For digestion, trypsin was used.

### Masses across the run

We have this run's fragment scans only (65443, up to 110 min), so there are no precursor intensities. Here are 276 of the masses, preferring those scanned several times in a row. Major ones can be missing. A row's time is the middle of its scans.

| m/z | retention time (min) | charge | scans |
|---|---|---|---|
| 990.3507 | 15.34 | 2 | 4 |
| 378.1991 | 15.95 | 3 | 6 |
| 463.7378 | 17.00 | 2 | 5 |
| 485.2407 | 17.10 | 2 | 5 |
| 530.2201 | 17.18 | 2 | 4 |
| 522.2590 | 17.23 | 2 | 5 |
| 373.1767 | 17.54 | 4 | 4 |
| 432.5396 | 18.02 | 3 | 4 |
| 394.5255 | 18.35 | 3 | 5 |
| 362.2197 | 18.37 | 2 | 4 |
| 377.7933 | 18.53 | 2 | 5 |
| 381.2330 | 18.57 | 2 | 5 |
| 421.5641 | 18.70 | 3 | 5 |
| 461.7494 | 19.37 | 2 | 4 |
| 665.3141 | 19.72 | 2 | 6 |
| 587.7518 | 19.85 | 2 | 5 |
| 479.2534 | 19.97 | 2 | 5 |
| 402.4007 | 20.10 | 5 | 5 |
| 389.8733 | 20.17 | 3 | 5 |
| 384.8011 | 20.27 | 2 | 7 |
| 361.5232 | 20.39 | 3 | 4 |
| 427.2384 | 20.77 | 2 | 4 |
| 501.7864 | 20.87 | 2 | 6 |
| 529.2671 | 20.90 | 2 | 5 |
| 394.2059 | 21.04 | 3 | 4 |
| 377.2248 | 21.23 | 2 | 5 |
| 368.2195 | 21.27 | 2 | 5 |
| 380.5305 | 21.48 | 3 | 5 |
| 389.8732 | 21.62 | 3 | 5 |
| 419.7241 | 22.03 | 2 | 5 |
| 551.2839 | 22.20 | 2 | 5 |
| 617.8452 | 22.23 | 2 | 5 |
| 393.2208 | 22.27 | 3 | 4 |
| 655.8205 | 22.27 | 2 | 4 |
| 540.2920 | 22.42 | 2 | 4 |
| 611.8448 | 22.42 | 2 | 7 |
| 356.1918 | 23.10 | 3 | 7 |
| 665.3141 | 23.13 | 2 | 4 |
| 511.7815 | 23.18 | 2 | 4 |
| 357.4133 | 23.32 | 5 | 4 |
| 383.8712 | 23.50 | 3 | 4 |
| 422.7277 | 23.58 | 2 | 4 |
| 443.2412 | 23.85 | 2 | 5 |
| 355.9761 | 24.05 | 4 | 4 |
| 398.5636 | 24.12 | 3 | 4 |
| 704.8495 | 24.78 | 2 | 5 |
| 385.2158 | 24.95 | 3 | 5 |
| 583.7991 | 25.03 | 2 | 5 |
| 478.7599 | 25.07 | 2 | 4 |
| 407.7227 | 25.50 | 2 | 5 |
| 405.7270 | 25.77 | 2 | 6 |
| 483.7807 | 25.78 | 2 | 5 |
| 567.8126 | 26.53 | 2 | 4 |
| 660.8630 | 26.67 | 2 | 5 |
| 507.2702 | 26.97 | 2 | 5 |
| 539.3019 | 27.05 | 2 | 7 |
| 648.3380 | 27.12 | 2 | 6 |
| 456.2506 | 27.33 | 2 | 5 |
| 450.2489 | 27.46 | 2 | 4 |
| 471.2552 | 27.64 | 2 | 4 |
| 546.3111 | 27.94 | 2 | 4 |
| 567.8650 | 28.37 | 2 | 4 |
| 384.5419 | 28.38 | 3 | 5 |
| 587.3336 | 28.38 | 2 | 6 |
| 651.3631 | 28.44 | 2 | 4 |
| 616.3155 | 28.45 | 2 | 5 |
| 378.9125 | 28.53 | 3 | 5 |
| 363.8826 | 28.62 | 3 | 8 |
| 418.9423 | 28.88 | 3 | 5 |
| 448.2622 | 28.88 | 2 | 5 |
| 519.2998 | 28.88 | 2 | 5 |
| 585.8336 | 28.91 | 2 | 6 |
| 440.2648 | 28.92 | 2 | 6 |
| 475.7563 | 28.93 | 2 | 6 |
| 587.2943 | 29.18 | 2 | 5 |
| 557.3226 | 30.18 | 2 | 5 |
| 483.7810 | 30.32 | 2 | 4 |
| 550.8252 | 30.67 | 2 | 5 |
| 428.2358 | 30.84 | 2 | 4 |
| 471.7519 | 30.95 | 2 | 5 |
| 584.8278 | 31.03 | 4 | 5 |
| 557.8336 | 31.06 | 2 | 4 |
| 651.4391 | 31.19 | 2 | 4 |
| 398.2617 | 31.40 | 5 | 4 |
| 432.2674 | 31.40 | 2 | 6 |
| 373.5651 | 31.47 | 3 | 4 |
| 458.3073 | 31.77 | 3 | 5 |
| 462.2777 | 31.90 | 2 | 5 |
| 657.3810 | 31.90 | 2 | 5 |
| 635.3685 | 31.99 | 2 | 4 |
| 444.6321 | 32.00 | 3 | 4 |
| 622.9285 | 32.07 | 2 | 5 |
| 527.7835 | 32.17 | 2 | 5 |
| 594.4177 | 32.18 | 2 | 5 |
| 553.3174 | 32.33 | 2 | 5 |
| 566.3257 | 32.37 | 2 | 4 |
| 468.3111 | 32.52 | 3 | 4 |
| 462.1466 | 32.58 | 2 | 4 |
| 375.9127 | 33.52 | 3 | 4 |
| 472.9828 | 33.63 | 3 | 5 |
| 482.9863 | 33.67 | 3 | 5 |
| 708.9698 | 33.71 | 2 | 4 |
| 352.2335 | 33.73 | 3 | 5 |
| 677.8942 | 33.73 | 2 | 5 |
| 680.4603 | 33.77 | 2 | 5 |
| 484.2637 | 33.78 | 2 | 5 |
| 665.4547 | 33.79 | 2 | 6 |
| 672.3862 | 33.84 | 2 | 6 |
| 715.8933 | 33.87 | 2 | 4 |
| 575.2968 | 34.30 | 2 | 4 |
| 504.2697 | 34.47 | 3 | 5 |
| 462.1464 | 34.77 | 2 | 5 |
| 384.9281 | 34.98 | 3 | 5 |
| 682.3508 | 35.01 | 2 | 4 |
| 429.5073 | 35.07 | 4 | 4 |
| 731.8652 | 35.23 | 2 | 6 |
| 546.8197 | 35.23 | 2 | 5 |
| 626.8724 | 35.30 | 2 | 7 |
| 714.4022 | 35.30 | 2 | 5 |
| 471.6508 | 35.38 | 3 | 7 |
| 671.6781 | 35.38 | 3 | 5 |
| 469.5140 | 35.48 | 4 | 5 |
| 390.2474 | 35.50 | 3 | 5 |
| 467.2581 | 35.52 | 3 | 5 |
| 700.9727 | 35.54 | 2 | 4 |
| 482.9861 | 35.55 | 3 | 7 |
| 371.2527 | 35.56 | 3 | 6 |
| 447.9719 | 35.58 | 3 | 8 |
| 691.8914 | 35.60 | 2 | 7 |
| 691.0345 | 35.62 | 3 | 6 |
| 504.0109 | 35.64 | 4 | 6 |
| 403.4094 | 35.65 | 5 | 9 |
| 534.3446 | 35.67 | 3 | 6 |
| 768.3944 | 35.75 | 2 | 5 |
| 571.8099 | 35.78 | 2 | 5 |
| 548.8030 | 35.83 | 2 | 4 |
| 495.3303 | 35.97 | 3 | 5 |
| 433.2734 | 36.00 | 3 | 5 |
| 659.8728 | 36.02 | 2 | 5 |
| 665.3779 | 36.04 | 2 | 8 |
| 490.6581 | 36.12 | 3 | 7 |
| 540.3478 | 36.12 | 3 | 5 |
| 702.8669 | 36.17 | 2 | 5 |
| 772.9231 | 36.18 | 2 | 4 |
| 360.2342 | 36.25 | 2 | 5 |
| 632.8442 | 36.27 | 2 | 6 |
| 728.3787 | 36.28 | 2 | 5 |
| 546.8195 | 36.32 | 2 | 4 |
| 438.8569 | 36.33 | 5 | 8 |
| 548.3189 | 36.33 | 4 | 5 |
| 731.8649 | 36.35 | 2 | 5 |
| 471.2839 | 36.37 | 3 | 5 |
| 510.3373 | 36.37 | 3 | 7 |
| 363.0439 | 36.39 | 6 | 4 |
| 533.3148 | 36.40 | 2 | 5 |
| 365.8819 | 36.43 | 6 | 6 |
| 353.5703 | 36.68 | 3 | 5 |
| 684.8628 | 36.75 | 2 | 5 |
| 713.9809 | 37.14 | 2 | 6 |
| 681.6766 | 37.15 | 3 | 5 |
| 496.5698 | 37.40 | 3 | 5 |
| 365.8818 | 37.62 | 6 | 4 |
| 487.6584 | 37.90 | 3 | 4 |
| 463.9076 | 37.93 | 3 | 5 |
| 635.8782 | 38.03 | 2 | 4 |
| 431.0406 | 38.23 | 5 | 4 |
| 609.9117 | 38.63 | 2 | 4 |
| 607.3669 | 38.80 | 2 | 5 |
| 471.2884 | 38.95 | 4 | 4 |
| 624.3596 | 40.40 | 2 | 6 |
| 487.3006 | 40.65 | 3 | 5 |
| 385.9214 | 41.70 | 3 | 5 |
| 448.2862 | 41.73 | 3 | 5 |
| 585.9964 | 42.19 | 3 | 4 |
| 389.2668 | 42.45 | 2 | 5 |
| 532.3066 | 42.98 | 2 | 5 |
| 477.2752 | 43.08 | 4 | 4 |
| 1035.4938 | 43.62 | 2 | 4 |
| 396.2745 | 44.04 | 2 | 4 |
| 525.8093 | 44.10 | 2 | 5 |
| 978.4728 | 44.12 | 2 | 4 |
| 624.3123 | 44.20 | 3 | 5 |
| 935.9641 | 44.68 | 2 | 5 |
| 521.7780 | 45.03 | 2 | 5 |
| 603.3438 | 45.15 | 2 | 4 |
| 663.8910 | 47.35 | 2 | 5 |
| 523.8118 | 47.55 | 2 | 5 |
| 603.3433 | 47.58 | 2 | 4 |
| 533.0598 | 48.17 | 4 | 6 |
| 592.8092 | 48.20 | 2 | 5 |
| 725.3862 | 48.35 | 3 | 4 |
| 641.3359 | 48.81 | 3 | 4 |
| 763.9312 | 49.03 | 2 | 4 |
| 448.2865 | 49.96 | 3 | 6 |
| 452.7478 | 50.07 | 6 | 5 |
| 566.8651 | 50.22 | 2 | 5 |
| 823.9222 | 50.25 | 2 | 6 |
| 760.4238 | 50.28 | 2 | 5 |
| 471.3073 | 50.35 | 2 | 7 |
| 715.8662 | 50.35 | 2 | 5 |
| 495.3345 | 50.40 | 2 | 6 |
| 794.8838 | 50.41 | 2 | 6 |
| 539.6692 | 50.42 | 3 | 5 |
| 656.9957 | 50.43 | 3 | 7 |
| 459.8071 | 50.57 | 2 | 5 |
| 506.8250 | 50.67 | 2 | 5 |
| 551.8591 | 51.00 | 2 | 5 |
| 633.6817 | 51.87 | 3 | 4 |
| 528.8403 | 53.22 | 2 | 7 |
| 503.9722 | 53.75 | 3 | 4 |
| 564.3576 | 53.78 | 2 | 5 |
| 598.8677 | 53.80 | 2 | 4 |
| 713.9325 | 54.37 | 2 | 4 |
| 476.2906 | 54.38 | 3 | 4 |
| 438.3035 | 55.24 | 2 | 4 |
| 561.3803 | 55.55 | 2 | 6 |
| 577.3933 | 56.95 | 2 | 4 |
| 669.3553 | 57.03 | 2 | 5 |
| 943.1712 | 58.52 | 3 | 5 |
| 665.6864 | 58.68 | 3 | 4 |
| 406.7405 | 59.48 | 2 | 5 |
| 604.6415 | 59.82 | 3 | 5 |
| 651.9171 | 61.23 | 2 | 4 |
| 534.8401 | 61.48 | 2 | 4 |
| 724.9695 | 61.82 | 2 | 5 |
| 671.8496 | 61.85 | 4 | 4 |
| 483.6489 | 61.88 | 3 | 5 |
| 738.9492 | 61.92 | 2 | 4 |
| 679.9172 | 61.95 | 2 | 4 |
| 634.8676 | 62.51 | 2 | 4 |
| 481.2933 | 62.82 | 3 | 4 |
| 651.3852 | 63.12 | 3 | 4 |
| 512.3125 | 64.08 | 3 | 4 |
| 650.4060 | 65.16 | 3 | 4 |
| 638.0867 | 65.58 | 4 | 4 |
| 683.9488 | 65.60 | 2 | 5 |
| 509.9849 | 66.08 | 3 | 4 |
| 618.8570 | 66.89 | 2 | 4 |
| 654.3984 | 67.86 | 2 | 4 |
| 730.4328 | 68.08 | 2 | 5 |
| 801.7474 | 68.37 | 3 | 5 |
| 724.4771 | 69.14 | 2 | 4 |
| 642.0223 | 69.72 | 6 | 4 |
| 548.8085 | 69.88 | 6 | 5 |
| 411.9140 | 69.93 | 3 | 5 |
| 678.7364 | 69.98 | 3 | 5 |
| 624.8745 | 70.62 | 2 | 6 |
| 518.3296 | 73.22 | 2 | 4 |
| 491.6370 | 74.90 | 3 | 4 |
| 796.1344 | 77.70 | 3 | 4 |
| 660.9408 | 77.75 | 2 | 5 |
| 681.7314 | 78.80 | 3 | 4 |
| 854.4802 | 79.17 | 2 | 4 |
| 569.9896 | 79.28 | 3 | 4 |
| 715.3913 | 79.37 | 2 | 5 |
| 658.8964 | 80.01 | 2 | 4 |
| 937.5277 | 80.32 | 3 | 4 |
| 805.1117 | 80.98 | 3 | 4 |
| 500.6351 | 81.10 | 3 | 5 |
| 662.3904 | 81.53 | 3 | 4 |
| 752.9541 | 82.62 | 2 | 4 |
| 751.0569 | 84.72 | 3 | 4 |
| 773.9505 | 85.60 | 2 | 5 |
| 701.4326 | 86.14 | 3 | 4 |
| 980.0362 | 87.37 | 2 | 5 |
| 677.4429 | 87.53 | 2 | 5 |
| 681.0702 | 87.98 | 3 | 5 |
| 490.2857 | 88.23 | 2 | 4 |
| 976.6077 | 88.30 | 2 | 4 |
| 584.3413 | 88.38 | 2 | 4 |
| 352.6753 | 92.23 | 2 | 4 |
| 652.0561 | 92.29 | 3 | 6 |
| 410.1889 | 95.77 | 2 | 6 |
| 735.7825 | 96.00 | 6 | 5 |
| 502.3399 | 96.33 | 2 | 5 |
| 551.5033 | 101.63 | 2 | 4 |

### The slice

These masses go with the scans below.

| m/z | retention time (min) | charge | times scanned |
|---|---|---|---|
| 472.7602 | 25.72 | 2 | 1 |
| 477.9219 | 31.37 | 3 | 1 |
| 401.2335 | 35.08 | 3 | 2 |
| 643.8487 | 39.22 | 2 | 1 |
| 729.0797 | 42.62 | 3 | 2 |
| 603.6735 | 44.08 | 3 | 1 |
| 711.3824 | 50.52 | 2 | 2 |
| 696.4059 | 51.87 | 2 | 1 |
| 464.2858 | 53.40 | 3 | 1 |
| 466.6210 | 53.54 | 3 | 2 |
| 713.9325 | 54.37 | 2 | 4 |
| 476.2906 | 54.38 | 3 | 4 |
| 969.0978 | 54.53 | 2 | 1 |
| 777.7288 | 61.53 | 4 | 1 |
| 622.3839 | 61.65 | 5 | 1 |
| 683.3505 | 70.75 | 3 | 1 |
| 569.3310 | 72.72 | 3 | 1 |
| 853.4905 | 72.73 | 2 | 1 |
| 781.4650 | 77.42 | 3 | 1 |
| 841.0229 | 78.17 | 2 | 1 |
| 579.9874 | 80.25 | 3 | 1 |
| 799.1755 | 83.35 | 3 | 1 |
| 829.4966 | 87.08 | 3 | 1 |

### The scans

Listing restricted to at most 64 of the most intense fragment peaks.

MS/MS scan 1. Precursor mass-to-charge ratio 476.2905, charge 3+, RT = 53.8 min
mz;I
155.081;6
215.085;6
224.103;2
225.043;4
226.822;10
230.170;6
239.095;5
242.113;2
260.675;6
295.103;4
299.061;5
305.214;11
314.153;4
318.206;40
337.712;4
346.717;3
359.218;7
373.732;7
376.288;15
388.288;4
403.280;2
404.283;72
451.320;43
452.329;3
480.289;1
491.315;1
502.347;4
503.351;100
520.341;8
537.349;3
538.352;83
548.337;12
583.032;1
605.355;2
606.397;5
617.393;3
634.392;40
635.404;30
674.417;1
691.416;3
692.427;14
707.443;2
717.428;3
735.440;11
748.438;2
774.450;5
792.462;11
Annotation:
- 451.320: y(1)
- 538.352: y(2)
- 635.404: y(3)
- 318.206: y(3)++
- 692.427: y(4)
- 346.717: y(4)++
- 404.283: b(1)
- 503.351: b(2)
- 634.392: b(3)
- 735.440: b(4)
- 792.462: b(5)
- 520.341: y(2)-H2O
- 260.675: y(2)-H2O++
- 617.393: y(3)-H2O
- 674.417: y(4)-H2O
- 337.712: y(4)-H2O++
- 717.428: b(4)-H2O
- 774.450: b(5)-H2O
- 376.288: a(1)
- 606.397: a(3)
- 707.443: a(4)
- 155.081: internal GP
- 224.103: internal GPS-H2O
- 242.113: internal GPS
- 305.214: intact tag
Assignment: [TMTpro]-VVMTGPSK[TMTpro], probability 99%

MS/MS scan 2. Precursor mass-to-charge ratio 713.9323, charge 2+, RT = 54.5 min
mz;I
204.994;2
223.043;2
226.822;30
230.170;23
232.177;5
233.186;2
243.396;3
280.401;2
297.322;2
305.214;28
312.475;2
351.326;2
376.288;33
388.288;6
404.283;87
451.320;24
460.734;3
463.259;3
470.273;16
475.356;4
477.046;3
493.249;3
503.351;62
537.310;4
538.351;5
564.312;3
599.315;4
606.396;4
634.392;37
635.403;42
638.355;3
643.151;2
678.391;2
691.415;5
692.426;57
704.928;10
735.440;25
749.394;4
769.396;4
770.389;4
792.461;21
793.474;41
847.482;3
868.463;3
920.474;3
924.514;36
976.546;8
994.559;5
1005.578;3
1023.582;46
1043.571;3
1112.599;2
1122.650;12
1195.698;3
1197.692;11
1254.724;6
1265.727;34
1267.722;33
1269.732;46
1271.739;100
Same neutral mass as scan 1, in a different charge state. The peaks in common include scan 1's b(2), b(3), b(4), b(5), y(1), y(2), y(3) and y(4).
Annotation:
- 451.320: y(1)
- 538.351: y(2)
- 635.403: y(3)
- 692.426: y(4)
- 793.474: y(5)
- 924.514: y(6)
- 1023.582: y(7)
- 404.283: b(1)
- 503.351: b(2)
- 634.392: b(3)
- 735.440: b(4)
- 792.461: b(5)
- 976.546: b(7)
- 1005.578: y(7)-H2O
- 376.288: a(1)
- 475.356: a(2)
- 606.396: a(3)
- 704.928: precursor-H2O++
- 305.214: intact tag
Assignment: [TMTpro]-VVMTGPSK[TMTpro], probability 99%

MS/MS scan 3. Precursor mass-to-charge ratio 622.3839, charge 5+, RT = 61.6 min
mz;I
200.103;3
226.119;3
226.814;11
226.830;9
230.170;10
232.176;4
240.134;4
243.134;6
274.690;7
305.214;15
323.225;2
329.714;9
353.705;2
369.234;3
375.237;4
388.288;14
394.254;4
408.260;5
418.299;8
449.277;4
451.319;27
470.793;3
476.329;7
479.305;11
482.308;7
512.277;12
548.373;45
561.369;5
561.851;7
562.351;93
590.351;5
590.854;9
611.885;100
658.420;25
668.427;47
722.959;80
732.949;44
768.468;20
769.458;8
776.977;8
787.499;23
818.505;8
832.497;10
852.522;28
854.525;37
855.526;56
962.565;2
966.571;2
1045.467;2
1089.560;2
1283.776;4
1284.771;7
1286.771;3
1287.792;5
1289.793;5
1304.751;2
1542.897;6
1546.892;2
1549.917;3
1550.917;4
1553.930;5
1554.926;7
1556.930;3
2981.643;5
Annotation:
- 451.319: y(1)
- 548.373: y(2)
- 274.690: y(2)++
- 787.499: y(5)
- 394.254: y(5)++
- 722.959: y(9)++
- 482.308: y(9)+++
- 418.299: b(1)
- 476.329: b(3)++
- 562.351: b(5)++
- 611.885: b(6)++
- 668.427: b(7)++
- 732.949: b(8)++
- 768.468: b(9)++
- 832.497: b(10)++
- 1286.771: y(17)-NH3++
- 200.103: internal AQ
- 226.119: internal QP
- 240.134: internal PAA
- 243.134: internal LE
- 561.369: internal GAK[TMTpro]
- 658.420: internal PGAK[TMTpro]
- 305.214: intact tag
Assignment: [TMTpro]-LTK[TMTpro]GDVLEAQPGAK[TMTpro]PAAPK[TMTpro], probability 99%

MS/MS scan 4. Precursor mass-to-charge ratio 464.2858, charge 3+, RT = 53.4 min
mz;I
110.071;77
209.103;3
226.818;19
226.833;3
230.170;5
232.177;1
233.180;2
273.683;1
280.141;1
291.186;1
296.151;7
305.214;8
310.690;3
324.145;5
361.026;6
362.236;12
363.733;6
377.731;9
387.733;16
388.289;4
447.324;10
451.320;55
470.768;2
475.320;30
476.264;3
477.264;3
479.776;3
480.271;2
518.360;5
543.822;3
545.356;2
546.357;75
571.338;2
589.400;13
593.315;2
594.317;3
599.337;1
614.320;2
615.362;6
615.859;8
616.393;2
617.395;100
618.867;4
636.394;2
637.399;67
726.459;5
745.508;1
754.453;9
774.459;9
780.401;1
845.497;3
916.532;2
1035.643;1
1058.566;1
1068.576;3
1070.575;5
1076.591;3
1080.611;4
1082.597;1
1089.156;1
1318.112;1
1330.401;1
Annotation:
- 451.320: y(1)
- 637.399: y(2)
- 774.459: y(3)
- 387.733: y(3)++
- 845.497: y(4)
- 916.532: y(5)
- 362.236: b(1)
- 475.320: b(2)
- 546.357: b(3)
- 617.395: b(4)
- 754.453: b(5)
- 377.731: b(5)++
- 470.768: b(6)++
- 310.690: y(2)-NH3++
- 447.324: a(2)
- 518.360: a(3)
- 589.400: a(4)
- 726.459: a(5)
- 209.103: internal AH
- 280.141: internal AAH
- 296.151: internal HW-CO
- 324.145: internal HW
- 110.071: imm H
- 305.214: intact tag
Assignment: [TMTpro]-GIAAHWK[TMTpro], probability 99%

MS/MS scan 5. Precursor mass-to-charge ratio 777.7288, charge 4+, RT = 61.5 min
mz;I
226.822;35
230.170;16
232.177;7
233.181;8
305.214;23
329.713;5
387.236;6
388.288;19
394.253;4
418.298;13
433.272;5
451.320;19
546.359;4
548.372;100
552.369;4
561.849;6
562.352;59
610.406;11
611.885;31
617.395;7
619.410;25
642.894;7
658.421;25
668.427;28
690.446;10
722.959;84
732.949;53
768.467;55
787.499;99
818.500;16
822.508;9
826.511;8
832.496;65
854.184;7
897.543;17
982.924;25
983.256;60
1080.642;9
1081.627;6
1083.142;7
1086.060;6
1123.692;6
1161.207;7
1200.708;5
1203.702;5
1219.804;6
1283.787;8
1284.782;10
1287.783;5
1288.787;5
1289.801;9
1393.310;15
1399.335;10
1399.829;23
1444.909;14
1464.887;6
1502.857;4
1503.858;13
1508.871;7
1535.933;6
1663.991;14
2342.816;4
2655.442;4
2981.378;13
The same neutral mass as scan 3, in a different charge state and at about the same time. The peaks in common include that scan's b(8)++, b(9)++, b(10)++, y(1), y(2), y(5), y(5)++ and y(9)++.
Annotation:
- 451.320: y(1)
- 548.372: y(2)
- 619.410: y(3)
- 690.446: y(4)
- 787.499: y(5)
- 394.253: y(5)++
- 1219.804: y(6)
- 610.406: y(6)++
- 1444.909: y(9)
- 722.959: y(9)++
- 822.508: y(11)++
- 897.543: y(18)+++
- 418.298: b(1)
- 1123.692: b(5)
- 562.352: b(5)++
- 611.885: b(6)++
- 668.427: b(7)++
- 1464.887: b(8)
- 732.949: b(8)++
- 1535.933: b(9)
- 768.467: b(9)++
- 1663.991: b(10)
- 832.496: b(10)++
- 1161.207: b(14)++
- 854.184: b(17)+++
- 658.421: internal PGAK[TMTpro]
- 826.511: internal PGAK[TMTpro]PA
- 305.214: intact tag
Assignment: [TMTpro]-LTK[TMTpro]GDVLEAQPGAK[TMTpro]PAAPK[TMTpro], probability 99%

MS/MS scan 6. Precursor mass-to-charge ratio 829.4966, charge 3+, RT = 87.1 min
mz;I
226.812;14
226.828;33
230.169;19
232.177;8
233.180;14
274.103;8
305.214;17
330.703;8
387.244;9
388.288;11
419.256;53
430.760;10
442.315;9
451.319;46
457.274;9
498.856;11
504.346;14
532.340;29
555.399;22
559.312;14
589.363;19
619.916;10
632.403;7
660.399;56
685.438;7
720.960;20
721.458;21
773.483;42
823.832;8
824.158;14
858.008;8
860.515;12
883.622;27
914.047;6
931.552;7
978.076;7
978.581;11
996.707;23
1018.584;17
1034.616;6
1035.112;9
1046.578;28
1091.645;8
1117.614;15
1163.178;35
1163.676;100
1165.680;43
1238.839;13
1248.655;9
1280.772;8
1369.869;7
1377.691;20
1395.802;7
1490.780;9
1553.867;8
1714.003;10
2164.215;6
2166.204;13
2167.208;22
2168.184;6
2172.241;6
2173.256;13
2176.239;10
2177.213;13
Annotation:
- 451.319: y(1)
- 883.622: y(2)
- 442.315: y(2)++
- 996.707: y(3)
- 498.856: y(3)++
- 555.399: y(4)++
- 1238.839: y(5)
- 619.916: y(5)++
- 1369.869: y(6)
- 685.438: y(6)++
- 720.960: y(7)++
- 1714.003: y(10)
- 914.047: y(11)++
- 978.076: y(13)++
- 1034.616: y(14)++
- 419.256: b(1)
- 532.340: b(2)
- 589.363: b(3)
- 660.399: b(4)
- 773.483: b(5)
- 860.515: b(6)
- 931.552: b(7)
- 1046.578: b(8)
- 1117.614: b(9)
- 1248.655: b(10)
- 1377.691: b(11)
- 1490.780: b(12)
- 1018.584: b(14)++
- 504.346: a(2)
- 632.403: a(4)
- 274.103: internal SAD
- 305.214: intact tag
- 721.458: y(7)++ 13C
- 978.581: y(13)++ 13C
- 1035.112: y(14)++ 13C
Assignment: [TMTpro]-NIGAISADAMEILK[TMTpro]K[TMTpro], probability 99%

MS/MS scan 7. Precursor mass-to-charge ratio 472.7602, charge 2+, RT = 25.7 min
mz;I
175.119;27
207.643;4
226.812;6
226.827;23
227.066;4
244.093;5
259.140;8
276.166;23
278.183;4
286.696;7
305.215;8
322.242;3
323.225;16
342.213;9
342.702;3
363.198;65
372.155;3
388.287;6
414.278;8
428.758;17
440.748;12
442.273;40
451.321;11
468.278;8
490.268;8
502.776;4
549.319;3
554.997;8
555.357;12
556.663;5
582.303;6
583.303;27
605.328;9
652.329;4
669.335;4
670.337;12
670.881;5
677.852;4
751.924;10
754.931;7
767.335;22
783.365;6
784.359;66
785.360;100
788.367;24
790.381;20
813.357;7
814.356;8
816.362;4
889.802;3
Annotation: -
Assignment: no confident match

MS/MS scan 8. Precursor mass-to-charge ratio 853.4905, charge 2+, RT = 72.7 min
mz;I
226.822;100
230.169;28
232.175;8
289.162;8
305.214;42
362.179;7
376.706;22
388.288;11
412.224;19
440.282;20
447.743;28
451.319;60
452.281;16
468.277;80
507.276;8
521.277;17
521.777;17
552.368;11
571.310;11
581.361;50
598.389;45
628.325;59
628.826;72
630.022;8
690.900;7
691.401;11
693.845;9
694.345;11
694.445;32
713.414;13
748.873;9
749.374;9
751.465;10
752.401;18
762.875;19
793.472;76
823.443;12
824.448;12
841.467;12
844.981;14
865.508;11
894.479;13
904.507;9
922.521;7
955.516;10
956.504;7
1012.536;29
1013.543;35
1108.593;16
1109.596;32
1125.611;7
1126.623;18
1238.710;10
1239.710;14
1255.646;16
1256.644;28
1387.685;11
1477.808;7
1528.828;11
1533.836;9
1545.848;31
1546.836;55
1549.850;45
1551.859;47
Annotation:
- 451.319: y(1)
- 598.389: y(2)
- 713.414: y(3)
- 841.467: y(4)
- 955.516: y(5)
- 1012.536: y(6)
- 1125.611: y(7)
- 1238.710: y(8)
- 468.277: b(1)
- 581.361: b(2)
- 694.445: b(3)
- 751.465: b(4)
- 865.508: b(5)
- 1108.593: b(7)
- 824.448: y(4)-NH3
- 440.282: a(1)
- 844.981: precursor-NH3++
- 305.214: intact tag
- 1013.543: y(6) 13C
- 1239.710: y(8) 13C
Assignment: [TMTpro]-YLLGNQDFK[TMTpro], probability 99%

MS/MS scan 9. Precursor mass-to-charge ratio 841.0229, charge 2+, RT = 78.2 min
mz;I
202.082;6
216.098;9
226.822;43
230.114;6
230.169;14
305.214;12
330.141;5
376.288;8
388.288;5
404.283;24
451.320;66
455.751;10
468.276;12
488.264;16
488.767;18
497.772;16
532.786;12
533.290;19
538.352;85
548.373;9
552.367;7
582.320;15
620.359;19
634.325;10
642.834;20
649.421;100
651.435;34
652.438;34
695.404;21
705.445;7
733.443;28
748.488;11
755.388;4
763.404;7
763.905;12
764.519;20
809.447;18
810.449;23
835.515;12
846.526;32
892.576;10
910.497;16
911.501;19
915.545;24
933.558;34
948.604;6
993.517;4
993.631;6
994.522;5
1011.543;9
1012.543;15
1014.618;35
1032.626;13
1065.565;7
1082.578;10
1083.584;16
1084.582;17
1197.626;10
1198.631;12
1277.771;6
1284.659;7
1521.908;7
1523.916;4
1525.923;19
Annotation:
- 451.320: y(1)
- 552.367: y(2)
- 649.421: y(3)
- 748.488: y(4)
- 835.515: y(5)
- 948.604: y(6)
- 1277.771: y(9)
- 404.283: b(1)
- 620.359: b(3)
- 733.443: b(4)
- 846.526: b(5)
- 933.558: b(6)
- 1032.626: b(7)
- 915.545: b(6)-H2O
- 1014.618: b(7)-H2O
- 376.288: a(1)
- 705.445: a(4)
- 305.214: intact tag
Assignment: [TMTpro]-VSELLSVPTK[TMTpro], probability 99%
Likely also present: [TMTpro]-YNLNTTANSQLTGALLSK[TMTpro] [z=3] - y(2) 538.352, b(2) 582.320, y(3) 651.435, b(3) 695.404, y(4) 764.519, b(4) 809.447, y(6) 892.576, b(5) 910.497, y(7) 993.631, b(6) 1011.543, b(7) 1082.578

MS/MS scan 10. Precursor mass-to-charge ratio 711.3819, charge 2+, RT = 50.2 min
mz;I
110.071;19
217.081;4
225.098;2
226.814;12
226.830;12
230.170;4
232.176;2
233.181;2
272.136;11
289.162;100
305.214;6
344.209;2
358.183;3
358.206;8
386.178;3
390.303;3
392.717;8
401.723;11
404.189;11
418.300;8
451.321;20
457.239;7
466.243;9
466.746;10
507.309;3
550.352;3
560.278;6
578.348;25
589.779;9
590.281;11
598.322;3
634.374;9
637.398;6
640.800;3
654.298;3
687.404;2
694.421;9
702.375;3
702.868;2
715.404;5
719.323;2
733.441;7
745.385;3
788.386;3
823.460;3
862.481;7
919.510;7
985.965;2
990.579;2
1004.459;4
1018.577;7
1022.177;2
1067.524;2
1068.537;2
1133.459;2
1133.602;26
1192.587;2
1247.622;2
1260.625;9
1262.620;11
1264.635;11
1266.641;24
Annotation:
- 289.162: y(2)
- 404.189: y(3)
- 560.278: y(5)
- 788.386: y(7)
- 1004.459: y(9)
- 418.300: b(1)
- 634.374: b(3)
- 733.441: b(4)
- 862.481: b(5)
- 919.510: b(6)
- 1018.577: b(7)
- 1133.602: b(8)
- 272.136: y(2)-NH3
- 386.178: y(7)-NH3++
- 390.303: a(1)
- 990.579: a(7)
- 702.375: precursor-H2O++
- 702.868: precursor-NH3++
- 217.081: internal SE
- 305.214: intact tag
Assignment: [TMTpro]-LSEVEGVN[Deamidated]NR, probability 99%

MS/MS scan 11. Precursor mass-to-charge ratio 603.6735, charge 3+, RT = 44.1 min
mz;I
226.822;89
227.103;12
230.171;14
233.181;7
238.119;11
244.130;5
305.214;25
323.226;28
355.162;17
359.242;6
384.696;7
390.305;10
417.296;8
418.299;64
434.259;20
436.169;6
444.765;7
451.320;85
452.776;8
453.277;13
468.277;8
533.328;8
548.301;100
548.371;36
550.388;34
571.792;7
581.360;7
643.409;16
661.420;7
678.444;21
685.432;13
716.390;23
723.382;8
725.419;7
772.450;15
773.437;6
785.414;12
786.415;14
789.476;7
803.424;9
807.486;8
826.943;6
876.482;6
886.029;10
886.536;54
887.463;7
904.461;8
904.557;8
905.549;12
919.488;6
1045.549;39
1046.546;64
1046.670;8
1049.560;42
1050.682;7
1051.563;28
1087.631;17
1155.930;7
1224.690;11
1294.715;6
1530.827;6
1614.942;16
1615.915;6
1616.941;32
Annotation:
- 451.320: y(1)
- 550.388: y(2)
- 678.444: y(3)
- 807.486: y(4)
- 904.557: y(5)
- 452.776: y(5)++
- 434.259: b(1)
- 548.301: b(2)
- 716.390: b(4)
- 803.424: b(5)
- 904.461: b(6)
- 661.420: y(3)-NH3
- 789.476: y(4)-H2O
- 886.536: y(5)-H2O
- 785.414: b(5)-H2O
- 355.162: internal PEQ
- 305.214: intact tag
- 453.277: y(5)++ 13C
- 786.415: b(5)-H2O 13C
Assignment: [TMTpro]-ENPASTPEQVK[TMTpro] at M+1, probability 99%

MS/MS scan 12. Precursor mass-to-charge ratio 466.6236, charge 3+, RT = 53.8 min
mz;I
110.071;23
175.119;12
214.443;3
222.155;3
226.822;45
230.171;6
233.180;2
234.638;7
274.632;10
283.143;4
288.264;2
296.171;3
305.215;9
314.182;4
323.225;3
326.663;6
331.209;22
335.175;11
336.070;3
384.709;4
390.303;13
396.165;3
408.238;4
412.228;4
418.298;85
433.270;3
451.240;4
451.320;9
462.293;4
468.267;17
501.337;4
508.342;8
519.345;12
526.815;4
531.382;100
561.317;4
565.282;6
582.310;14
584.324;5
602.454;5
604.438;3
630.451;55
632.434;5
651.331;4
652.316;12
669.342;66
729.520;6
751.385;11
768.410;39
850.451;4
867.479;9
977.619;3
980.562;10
Annotation:
- 175.119: y(1)
- 331.209: y(3)
- 468.267: y(4)
- 234.638: y(4)++
- 582.310: y(5)
- 669.342: y(6)
- 335.175: y(6)++
- 768.410: y(7)
- 384.709: y(7)++
- 867.479: y(8)
- 980.562: y(9)
- 418.298: b(1)
- 531.382: b(2)
- 630.451: b(3)
- 729.520: b(4)
- 314.182: y(3)-NH3
- 451.240: y(4)-NH3
- 565.282: y(5)-NH3
- 283.143: y(5)-NH3++
- 651.331: y(6)-H2O
- 652.316: y(6)-NH3
- 326.663: y(6)-NH3++
- 751.385: y(7)-NH3
- 850.451: y(8)-NH3
- 390.303: a(1)
- 602.454: a(3)
- 396.165: internal SNHG
- 110.071: imm H
- 305.215: intact tag
Assignment: [TMTpro]-ILVVSNHGVR, probability 99%

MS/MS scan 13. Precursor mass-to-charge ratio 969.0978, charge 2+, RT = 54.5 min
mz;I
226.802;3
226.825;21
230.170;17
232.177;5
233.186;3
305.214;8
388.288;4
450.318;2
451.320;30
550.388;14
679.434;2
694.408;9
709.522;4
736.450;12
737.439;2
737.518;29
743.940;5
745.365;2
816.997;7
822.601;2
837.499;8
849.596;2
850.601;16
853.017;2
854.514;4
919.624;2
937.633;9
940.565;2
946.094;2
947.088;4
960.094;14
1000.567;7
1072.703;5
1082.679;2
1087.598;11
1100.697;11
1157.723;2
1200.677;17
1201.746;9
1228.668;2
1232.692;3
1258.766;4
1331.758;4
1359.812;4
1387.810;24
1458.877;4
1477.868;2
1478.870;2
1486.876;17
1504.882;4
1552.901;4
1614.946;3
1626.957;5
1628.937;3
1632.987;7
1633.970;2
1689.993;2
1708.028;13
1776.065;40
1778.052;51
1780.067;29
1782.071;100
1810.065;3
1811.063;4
Annotation:
- 451.320: y(1)
- 550.388: y(2)
- 679.434: y(3)
- 736.450: y(4)
- 837.499: y(5)
- 1000.567: y(6)
- 1087.598: y(7)
- 1200.677: y(8)
- 737.518: b(1)
- 850.601: b(2)
- 937.633: b(3)
- 1100.697: b(4)
- 1201.746: b(5)
- 1258.766: b(6)
- 1387.810: b(7)
- 694.408: b(7)++
- 1486.876: b(8)
- 743.940: b(8)++
- 919.624: b(3)-H2O
- 1082.679: b(4)-H2O
- 709.522: a(1)
- 822.601: a(2)
- 1072.703: a(4)
- 1359.812: a(7)
- 1458.877: a(8)
- 960.094: precursor-H2O++
- 305.214: intact tag
Assignment: [TMTpro]-K[TMTpro]LSYTGEVK[TMTpro], probability 99%

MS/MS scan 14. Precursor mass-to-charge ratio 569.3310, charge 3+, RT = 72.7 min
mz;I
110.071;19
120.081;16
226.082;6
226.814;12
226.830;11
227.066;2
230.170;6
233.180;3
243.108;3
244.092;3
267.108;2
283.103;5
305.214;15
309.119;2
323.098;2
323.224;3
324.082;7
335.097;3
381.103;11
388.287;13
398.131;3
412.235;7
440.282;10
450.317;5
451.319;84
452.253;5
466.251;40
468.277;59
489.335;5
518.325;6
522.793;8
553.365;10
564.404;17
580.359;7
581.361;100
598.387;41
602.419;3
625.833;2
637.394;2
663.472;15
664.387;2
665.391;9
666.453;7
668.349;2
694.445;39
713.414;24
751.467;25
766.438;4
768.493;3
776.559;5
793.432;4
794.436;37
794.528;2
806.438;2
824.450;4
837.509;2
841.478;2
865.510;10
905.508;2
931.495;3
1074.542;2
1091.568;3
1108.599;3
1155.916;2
Same neutral mass as scan 8, in a different charge state and at about the same time. Shared peaks include scan 8's b(3), b(4), b(5), b(7), y(1), y(2), y(3) and y(4).
Annotation:
- 451.319: y(1)
- 598.387: y(2)
- 713.414: y(3)
- 841.478: y(4)
- 468.277: b(1)
- 581.361: b(2)
- 694.445: b(3)
- 751.467: b(4)
- 865.510: b(5)
- 1108.599: b(7)
- 824.450: y(4)-NH3
- 412.235: y(4)-H2O++
- 1091.568: b(7)-NH3
- 440.282: a(1)
- 553.365: a(2)
- 666.453: a(3)
- 837.509: a(5)
- 243.108: internal NQ
- 244.092: internal QD
- 120.081: imm F
- 305.214: intact tag
Assignment: [TMTpro]-YLLGNQDFK[TMTpro], probability 99%

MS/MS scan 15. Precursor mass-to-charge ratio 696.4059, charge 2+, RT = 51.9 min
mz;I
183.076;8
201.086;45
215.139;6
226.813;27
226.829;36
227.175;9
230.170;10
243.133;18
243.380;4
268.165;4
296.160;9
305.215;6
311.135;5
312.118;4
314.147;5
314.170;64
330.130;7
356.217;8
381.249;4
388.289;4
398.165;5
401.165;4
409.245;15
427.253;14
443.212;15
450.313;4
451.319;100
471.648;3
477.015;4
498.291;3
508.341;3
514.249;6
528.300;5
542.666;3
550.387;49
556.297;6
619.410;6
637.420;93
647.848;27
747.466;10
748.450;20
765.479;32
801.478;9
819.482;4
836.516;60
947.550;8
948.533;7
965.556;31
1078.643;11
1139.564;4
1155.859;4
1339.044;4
Annotation:
- 451.319: y(1)
- 550.387: y(2)
- 637.420: y(3)
- 765.479: y(4)
- 836.516: y(5)
- 965.556: y(6)
- 1078.643: y(7)
- 201.086: b(2)
- 314.170: b(3)
- 427.253: b(4)
- 556.297: b(5)
- 619.410: y(3)-H2O
- 747.466: y(4)-H2O
- 748.450: y(4)-NH3
- 819.482: y(5)-NH3
- 947.550: y(6)-H2O
- 948.533: y(6)-NH3
- 183.076: b(2)-H2O
- 296.160: b(3)-H2O
- 409.245: b(4)-H2O
- 528.300: a(5)
- 215.139: internal LE-CO
- 227.175: internal IL
- 243.133: internal LE
- 356.217: internal ILE
- 305.215: intact tag
Assignment: EAILEAQSVK[TMTpro], probability 99%

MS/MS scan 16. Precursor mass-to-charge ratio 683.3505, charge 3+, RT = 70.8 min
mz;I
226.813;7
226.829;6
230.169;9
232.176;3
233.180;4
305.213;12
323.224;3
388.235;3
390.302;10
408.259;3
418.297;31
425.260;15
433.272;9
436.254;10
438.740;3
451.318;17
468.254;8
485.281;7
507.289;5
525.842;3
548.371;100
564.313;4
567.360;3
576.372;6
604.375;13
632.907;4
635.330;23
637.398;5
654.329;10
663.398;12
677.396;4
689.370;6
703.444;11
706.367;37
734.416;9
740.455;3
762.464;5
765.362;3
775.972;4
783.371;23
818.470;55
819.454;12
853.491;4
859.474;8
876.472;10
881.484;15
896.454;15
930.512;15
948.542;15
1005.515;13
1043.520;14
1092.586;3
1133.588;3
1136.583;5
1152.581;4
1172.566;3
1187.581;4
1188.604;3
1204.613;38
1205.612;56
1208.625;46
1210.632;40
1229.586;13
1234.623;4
Annotation:
- 425.260: y(3)
- 654.329: y(5)
- 783.371: y(6)
- 896.454: y(7)
- 1043.520: y(8)
- 1172.566: y(9)
- 1229.586: y(10)
- 433.272: b(1)
- 635.330: b(3)
- 706.367: b(4)
- 819.454: b(5)
- 876.472: b(6)
- 1005.515: b(7)
- 1152.581: b(8)
- 765.362: y(6)-H2O
- 305.213: intact tag
Assignment: [TMTpro]-QSDALGEFIENDHLR, probability 99%
Likely also present: [TMTpro]-MAGLGFPGGVR [z=2] - y(5) 485.281, b(2) 507.289, b(3) 564.313, b(4) 677.396, y(7) 689.370, b(5) 734.416, y(9) 859.474, b(6) 881.484, y(10) 930.512, b(9) 1092.586

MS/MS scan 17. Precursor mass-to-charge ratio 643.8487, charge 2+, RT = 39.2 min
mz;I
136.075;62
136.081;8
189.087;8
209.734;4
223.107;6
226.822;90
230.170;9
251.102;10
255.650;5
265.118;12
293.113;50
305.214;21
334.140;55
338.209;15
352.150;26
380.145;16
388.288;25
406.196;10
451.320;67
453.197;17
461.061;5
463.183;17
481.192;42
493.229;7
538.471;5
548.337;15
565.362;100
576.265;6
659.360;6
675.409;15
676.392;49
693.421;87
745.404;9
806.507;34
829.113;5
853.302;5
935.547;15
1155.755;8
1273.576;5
Annotation:
- 451.320: y(1)
- 565.362: y(2)
- 693.421: y(3)
- 806.507: y(4)
- 935.547: y(5)
- 189.087: b(2)
- 352.150: b(3)
- 481.192: b(4)
- 548.337: y(2)-NH3
- 675.409: y(3)-H2O
- 676.392: y(3)-NH3
- 334.140: b(3)-H2O
- 463.183: b(4)-H2O
- 576.265: b(5)-H2O
- 453.197: a(4)
- 223.107: internal SY-CO
- 251.102: internal SY
- 265.118: internal YE-CO
- 293.113: internal YE
- 380.145: internal SYE
- 406.196: internal YEI
- 493.229: internal SYEI
- 136.075: imm Y
- 305.214: intact tag
Assignment: TSYEIQNK[TMTpro], probability 99%

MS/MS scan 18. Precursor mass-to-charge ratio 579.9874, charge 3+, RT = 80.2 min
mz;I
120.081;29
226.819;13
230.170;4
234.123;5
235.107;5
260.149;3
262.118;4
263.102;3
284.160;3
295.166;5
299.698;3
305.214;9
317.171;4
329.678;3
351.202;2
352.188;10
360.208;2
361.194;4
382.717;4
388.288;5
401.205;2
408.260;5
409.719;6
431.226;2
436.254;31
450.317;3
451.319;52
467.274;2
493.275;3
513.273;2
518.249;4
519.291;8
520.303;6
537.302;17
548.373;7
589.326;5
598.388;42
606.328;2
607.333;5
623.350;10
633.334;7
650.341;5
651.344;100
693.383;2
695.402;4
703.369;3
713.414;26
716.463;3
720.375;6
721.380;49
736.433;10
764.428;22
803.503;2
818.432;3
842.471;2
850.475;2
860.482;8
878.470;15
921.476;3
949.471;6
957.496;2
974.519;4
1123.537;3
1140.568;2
Annotation:
- 451.319: y(1)
- 598.388: y(2)
- 299.698: y(2)++
- 713.414: y(3)
- 860.482: y(4)
- 974.519: y(5)
- 436.254: b(1)
- 537.302: b(2)
- 651.344: b(3)
- 764.428: b(4)
- 878.470: b(5)
- 1140.568: b(7)
- 695.402: y(3)-H2O
- 842.471: y(4)-H2O
- 957.496: y(5)-NH3
- 519.291: b(2)-H2O
- 633.334: b(3)-H2O
- 1123.537: b(7)-NH3
- 408.260: a(1)
- 623.350: a(3)
- 736.433: a(4)
- 850.475: a(5)
- 234.123: internal NF-CO
- 235.107: internal FD-CO
- 262.118: internal NF
- 263.102: internal FD
- 120.081: imm F
- 305.214: intact tag
Assignment: [TMTpro]-MTNINFDFK[TMTpro], probability 99%

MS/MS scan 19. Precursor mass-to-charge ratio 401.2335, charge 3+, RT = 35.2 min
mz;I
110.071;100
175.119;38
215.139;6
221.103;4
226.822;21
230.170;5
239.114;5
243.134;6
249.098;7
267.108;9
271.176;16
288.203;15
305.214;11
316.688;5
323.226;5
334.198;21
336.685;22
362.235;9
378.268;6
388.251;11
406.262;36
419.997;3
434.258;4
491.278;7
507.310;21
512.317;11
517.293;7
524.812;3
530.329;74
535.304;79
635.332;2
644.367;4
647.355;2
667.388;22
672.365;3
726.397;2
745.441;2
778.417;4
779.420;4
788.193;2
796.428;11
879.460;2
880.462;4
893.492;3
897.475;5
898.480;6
Annotation:
- 175.119: y(1)
- 288.203: y(2)
- 530.329: y(4)
- 667.388: y(5)
- 334.198: y(5)++
- 796.428: y(6)
- 406.262: b(1)
- 535.304: b(2)
- 672.365: b(3)
- 336.685: b(3)++
- 271.176: y(2)-NH3
- 512.317: y(4)-H2O
- 778.417: y(6)-H2O
- 517.293: b(2)-H2O
- 378.268: a(1)
- 507.310: a(2)
- 644.367: a(3)
- 215.139: internal EI-CO
- 239.114: internal EH-CO
- 243.134: internal EI
- 249.098: internal EH-H2O
- 267.108: internal EH
- 110.071: imm H
- 305.214: intact tag
Assignment: [TMTpro]-TEHEILR, probability 99%

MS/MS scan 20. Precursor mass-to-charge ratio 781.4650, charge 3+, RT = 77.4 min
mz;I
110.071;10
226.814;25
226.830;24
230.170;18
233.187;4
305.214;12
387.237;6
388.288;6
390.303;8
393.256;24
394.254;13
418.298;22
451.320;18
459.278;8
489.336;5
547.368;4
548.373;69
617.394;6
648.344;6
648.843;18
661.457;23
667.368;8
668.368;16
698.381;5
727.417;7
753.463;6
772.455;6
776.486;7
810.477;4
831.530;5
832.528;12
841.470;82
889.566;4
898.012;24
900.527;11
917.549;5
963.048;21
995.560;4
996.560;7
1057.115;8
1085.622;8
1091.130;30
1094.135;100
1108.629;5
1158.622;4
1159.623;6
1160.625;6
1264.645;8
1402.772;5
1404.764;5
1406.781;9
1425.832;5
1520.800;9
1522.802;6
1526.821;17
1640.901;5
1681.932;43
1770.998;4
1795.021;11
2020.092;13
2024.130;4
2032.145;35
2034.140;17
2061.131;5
Annotation:
- 451.320: y(1)
- 548.373: y(2)
- 661.457: y(3)
- 776.486: y(4)
- 889.566: y(5)
- 1425.832: y(10)
- 963.048: y(15)++
- 418.298: b(1)
- 489.336: b(2)
- 617.394: b(3)
- 917.549: b(6)
- 459.278: b(6)++
- 727.417: b(11)++
- 1681.932: b(13)
- 841.470: b(13)++
- 1795.021: b(14)
- 898.012: b(14)++
- 900.527: b(6)-NH3
- 390.303: a(1)
- 305.214: intact tag
Assignment: [TMTpro]-IAQSGRPGPVWIDIPK[TMTpro], probability 65% / [TMTpro]-LAQSGRPGPVWIDIPK[TMTpro], probability 35%

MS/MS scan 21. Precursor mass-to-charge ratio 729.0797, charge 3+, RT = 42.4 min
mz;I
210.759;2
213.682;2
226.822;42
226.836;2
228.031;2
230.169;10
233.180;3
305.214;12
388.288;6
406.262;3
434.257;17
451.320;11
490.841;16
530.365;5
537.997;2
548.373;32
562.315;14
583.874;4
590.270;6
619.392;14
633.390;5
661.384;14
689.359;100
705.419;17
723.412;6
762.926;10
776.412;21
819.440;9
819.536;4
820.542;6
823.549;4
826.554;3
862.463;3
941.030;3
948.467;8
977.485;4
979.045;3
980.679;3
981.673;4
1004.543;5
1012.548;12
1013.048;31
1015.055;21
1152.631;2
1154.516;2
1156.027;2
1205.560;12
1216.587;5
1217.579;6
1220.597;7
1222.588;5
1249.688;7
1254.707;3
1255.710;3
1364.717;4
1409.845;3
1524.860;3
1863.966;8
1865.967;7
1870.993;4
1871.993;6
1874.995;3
Annotation:
- 451.320: y(1)
- 548.373: y(2)
- 980.679: y(3)
- 490.841: y(3)++
- 583.874: y(5)++
- 619.392: y(6)++
- 705.419: y(8)++
- 1524.860: y(9)
- 762.926: y(9)++
- 434.257: b(1)
- 562.315: b(2)
- 661.384: b(3)
- 776.412: b(4)
- 948.467: b(6)
- 1205.560: b(9)
- 819.440: b(10)++
- 530.365: y(2)-H2O
- 406.262: a(1)
- 633.390: a(3)
- 723.412: precursor-NH3+++
- 305.214: intact tag
Assignment: [TMTpro]-EQVN[Deamidated]GDAADK[TMTpro]PK[TMTpro], probability 99%

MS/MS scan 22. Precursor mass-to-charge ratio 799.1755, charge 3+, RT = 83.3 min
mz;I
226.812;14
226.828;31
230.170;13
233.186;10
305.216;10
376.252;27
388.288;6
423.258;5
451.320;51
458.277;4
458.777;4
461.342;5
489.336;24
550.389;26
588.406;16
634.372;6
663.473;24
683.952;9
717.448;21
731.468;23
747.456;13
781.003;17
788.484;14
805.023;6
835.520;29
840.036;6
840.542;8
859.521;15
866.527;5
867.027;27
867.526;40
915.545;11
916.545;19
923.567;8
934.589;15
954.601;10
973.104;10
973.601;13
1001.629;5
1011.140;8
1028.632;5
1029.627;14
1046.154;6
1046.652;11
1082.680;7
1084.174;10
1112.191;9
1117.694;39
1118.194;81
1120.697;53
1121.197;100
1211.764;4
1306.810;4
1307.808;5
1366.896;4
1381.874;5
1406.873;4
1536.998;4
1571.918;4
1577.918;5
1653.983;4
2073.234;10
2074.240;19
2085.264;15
Annotation:
- 451.320: y(1)
- 550.389: y(2)
- 663.473: y(3)
- 835.520: y(5)
- 934.589: y(6)
- 1366.896: y(7)
- 683.952: y(7)++
- 1536.998: y(9)
- 840.036: y(11)++
- 376.252: b(1)
- 489.336: b(2)
- 588.406: b(3)
- 717.448: b(4)
- 788.484: b(5)
- 859.521: b(6)
- 916.545: b(7)
- 1029.627: b(8)
- 731.468: b(9)++
- 781.003: b(10)++
- 867.027: b(12)++
- 923.567: b(13)++
- 973.104: b(14)++
- 1001.629: y(14)-H2O++
- 461.342: a(2)
- 305.216: intact tag
- 840.542: y(11)++ 13C
- 867.526: b(12)++ 13C
- 973.601: b(14)++ 13C
Assignment: [TMTpro]-AIVEAAGLK[TMTpro]VGDIVK[TMTpro], probability 99%

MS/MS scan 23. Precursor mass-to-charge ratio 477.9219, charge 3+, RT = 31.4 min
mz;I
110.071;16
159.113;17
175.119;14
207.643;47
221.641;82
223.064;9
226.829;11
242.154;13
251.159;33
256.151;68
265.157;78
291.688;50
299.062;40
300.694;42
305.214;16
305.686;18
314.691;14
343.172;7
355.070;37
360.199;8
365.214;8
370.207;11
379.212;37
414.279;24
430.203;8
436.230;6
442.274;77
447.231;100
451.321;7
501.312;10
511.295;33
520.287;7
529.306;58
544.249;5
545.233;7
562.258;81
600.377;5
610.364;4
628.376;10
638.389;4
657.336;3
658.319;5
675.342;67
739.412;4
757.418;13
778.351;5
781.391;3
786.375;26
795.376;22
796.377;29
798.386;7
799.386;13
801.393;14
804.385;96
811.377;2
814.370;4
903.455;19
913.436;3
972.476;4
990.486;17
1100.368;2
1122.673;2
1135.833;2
Annotation:
- 175.119: y(1)
- 360.199: y(3)
- 447.231: y(4)
- 562.258: y(5)
- 675.342: y(6)
- 804.385: y(7)
- 903.455: y(8)
- 990.486: y(9)
- 442.274: b(1)
- 221.641: b(1)++
- 529.306: b(2)
- 265.157: b(2)++
- 628.376: b(3)
- 314.691: b(3)++
- 757.418: b(4)
- 379.212: b(4)++
- 343.172: y(3)-NH3
- 430.203: y(4)-NH3
- 544.249: y(5)-H2O
- 545.233: y(5)-NH3
- 657.336: y(6)-H2O
- 658.319: y(6)-NH3
- 786.375: y(7)-H2O
- 972.476: y(9)-H2O
- 511.295: b(2)-H2O
- 256.151: b(2)-H2O++
- 610.364: b(3)-H2O
- 305.686: b(3)-H2O++
- 739.412: b(4)-H2O
- 370.207: b(4)-H2O++
- 414.279: a(1)
- 501.312: a(2)
- 600.377: a(3)
- 110.071: imm H
- 305.214: intact tag
Assignment: [TMTpro]-HSVELDSQGR, probability 99%

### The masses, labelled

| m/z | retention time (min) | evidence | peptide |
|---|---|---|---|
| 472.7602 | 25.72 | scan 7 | unlabelled |
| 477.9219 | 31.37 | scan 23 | [TMTpro]-HSVELDSQGR |
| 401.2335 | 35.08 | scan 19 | [TMTpro]-TEHEILR |
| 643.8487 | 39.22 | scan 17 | TSYEIQNK[TMTpro] |
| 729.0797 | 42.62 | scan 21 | [TMTpro]-EQVN[Deamidated]GDAADK[TMTpro]PK[TMTpro] |
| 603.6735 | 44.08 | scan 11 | [TMTpro]-ENPASTPEQVK[TMTpro] at M+1 |
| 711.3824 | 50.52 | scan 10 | [TMTpro]-LSEVEGVN[Deamidated]NR |
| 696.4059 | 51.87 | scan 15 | EAILEAQSVK[TMTpro] |
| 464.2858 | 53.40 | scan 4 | [TMTpro]-GIAAHWK[TMTpro] |
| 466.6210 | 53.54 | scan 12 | [TMTpro]-ILVVSNHGVR |
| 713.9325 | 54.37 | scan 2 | [TMTpro]-VVMTGPSK[TMTpro] |
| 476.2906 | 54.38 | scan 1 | [TMTpro]-VVMTGPSK[TMTpro] |
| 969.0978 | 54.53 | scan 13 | [TMTpro]-K[TMTpro]LSYTGEVK[TMTpro] |
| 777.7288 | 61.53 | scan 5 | [TMTpro]-LTK[TMTpro]GDVLEAQPGAK[TMTpro]PAAPK[TMTpro] |
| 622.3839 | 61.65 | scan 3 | [TMTpro]-LTK[TMTpro]GDVLEAQPGAK[TMTpro]PAAPK[TMTpro] |
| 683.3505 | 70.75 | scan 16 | [TMTpro]-QSDALGEFIENDHLR |
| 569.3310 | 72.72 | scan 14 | [TMTpro]-YLLGNQDFK[TMTpro] |
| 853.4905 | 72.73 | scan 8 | [TMTpro]-YLLGNQDFK[TMTpro] |
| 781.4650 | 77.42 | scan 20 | [TMTpro]-IAQSGRPGPVWIDIPK[TMTpro] (I or L uncertain) |
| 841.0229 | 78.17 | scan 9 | [TMTpro]-VSELLSVPTK[TMTpro] |
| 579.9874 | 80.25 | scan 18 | [TMTpro]-MTNINFDFK[TMTpro] |
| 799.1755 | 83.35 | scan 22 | [TMTpro]-AIVEAAGLK[TMTpro]VGDIVK[TMTpro] |
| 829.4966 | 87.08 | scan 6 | [TMTpro]-NIGAISADAMEILK[TMTpro]K[TMTpro] |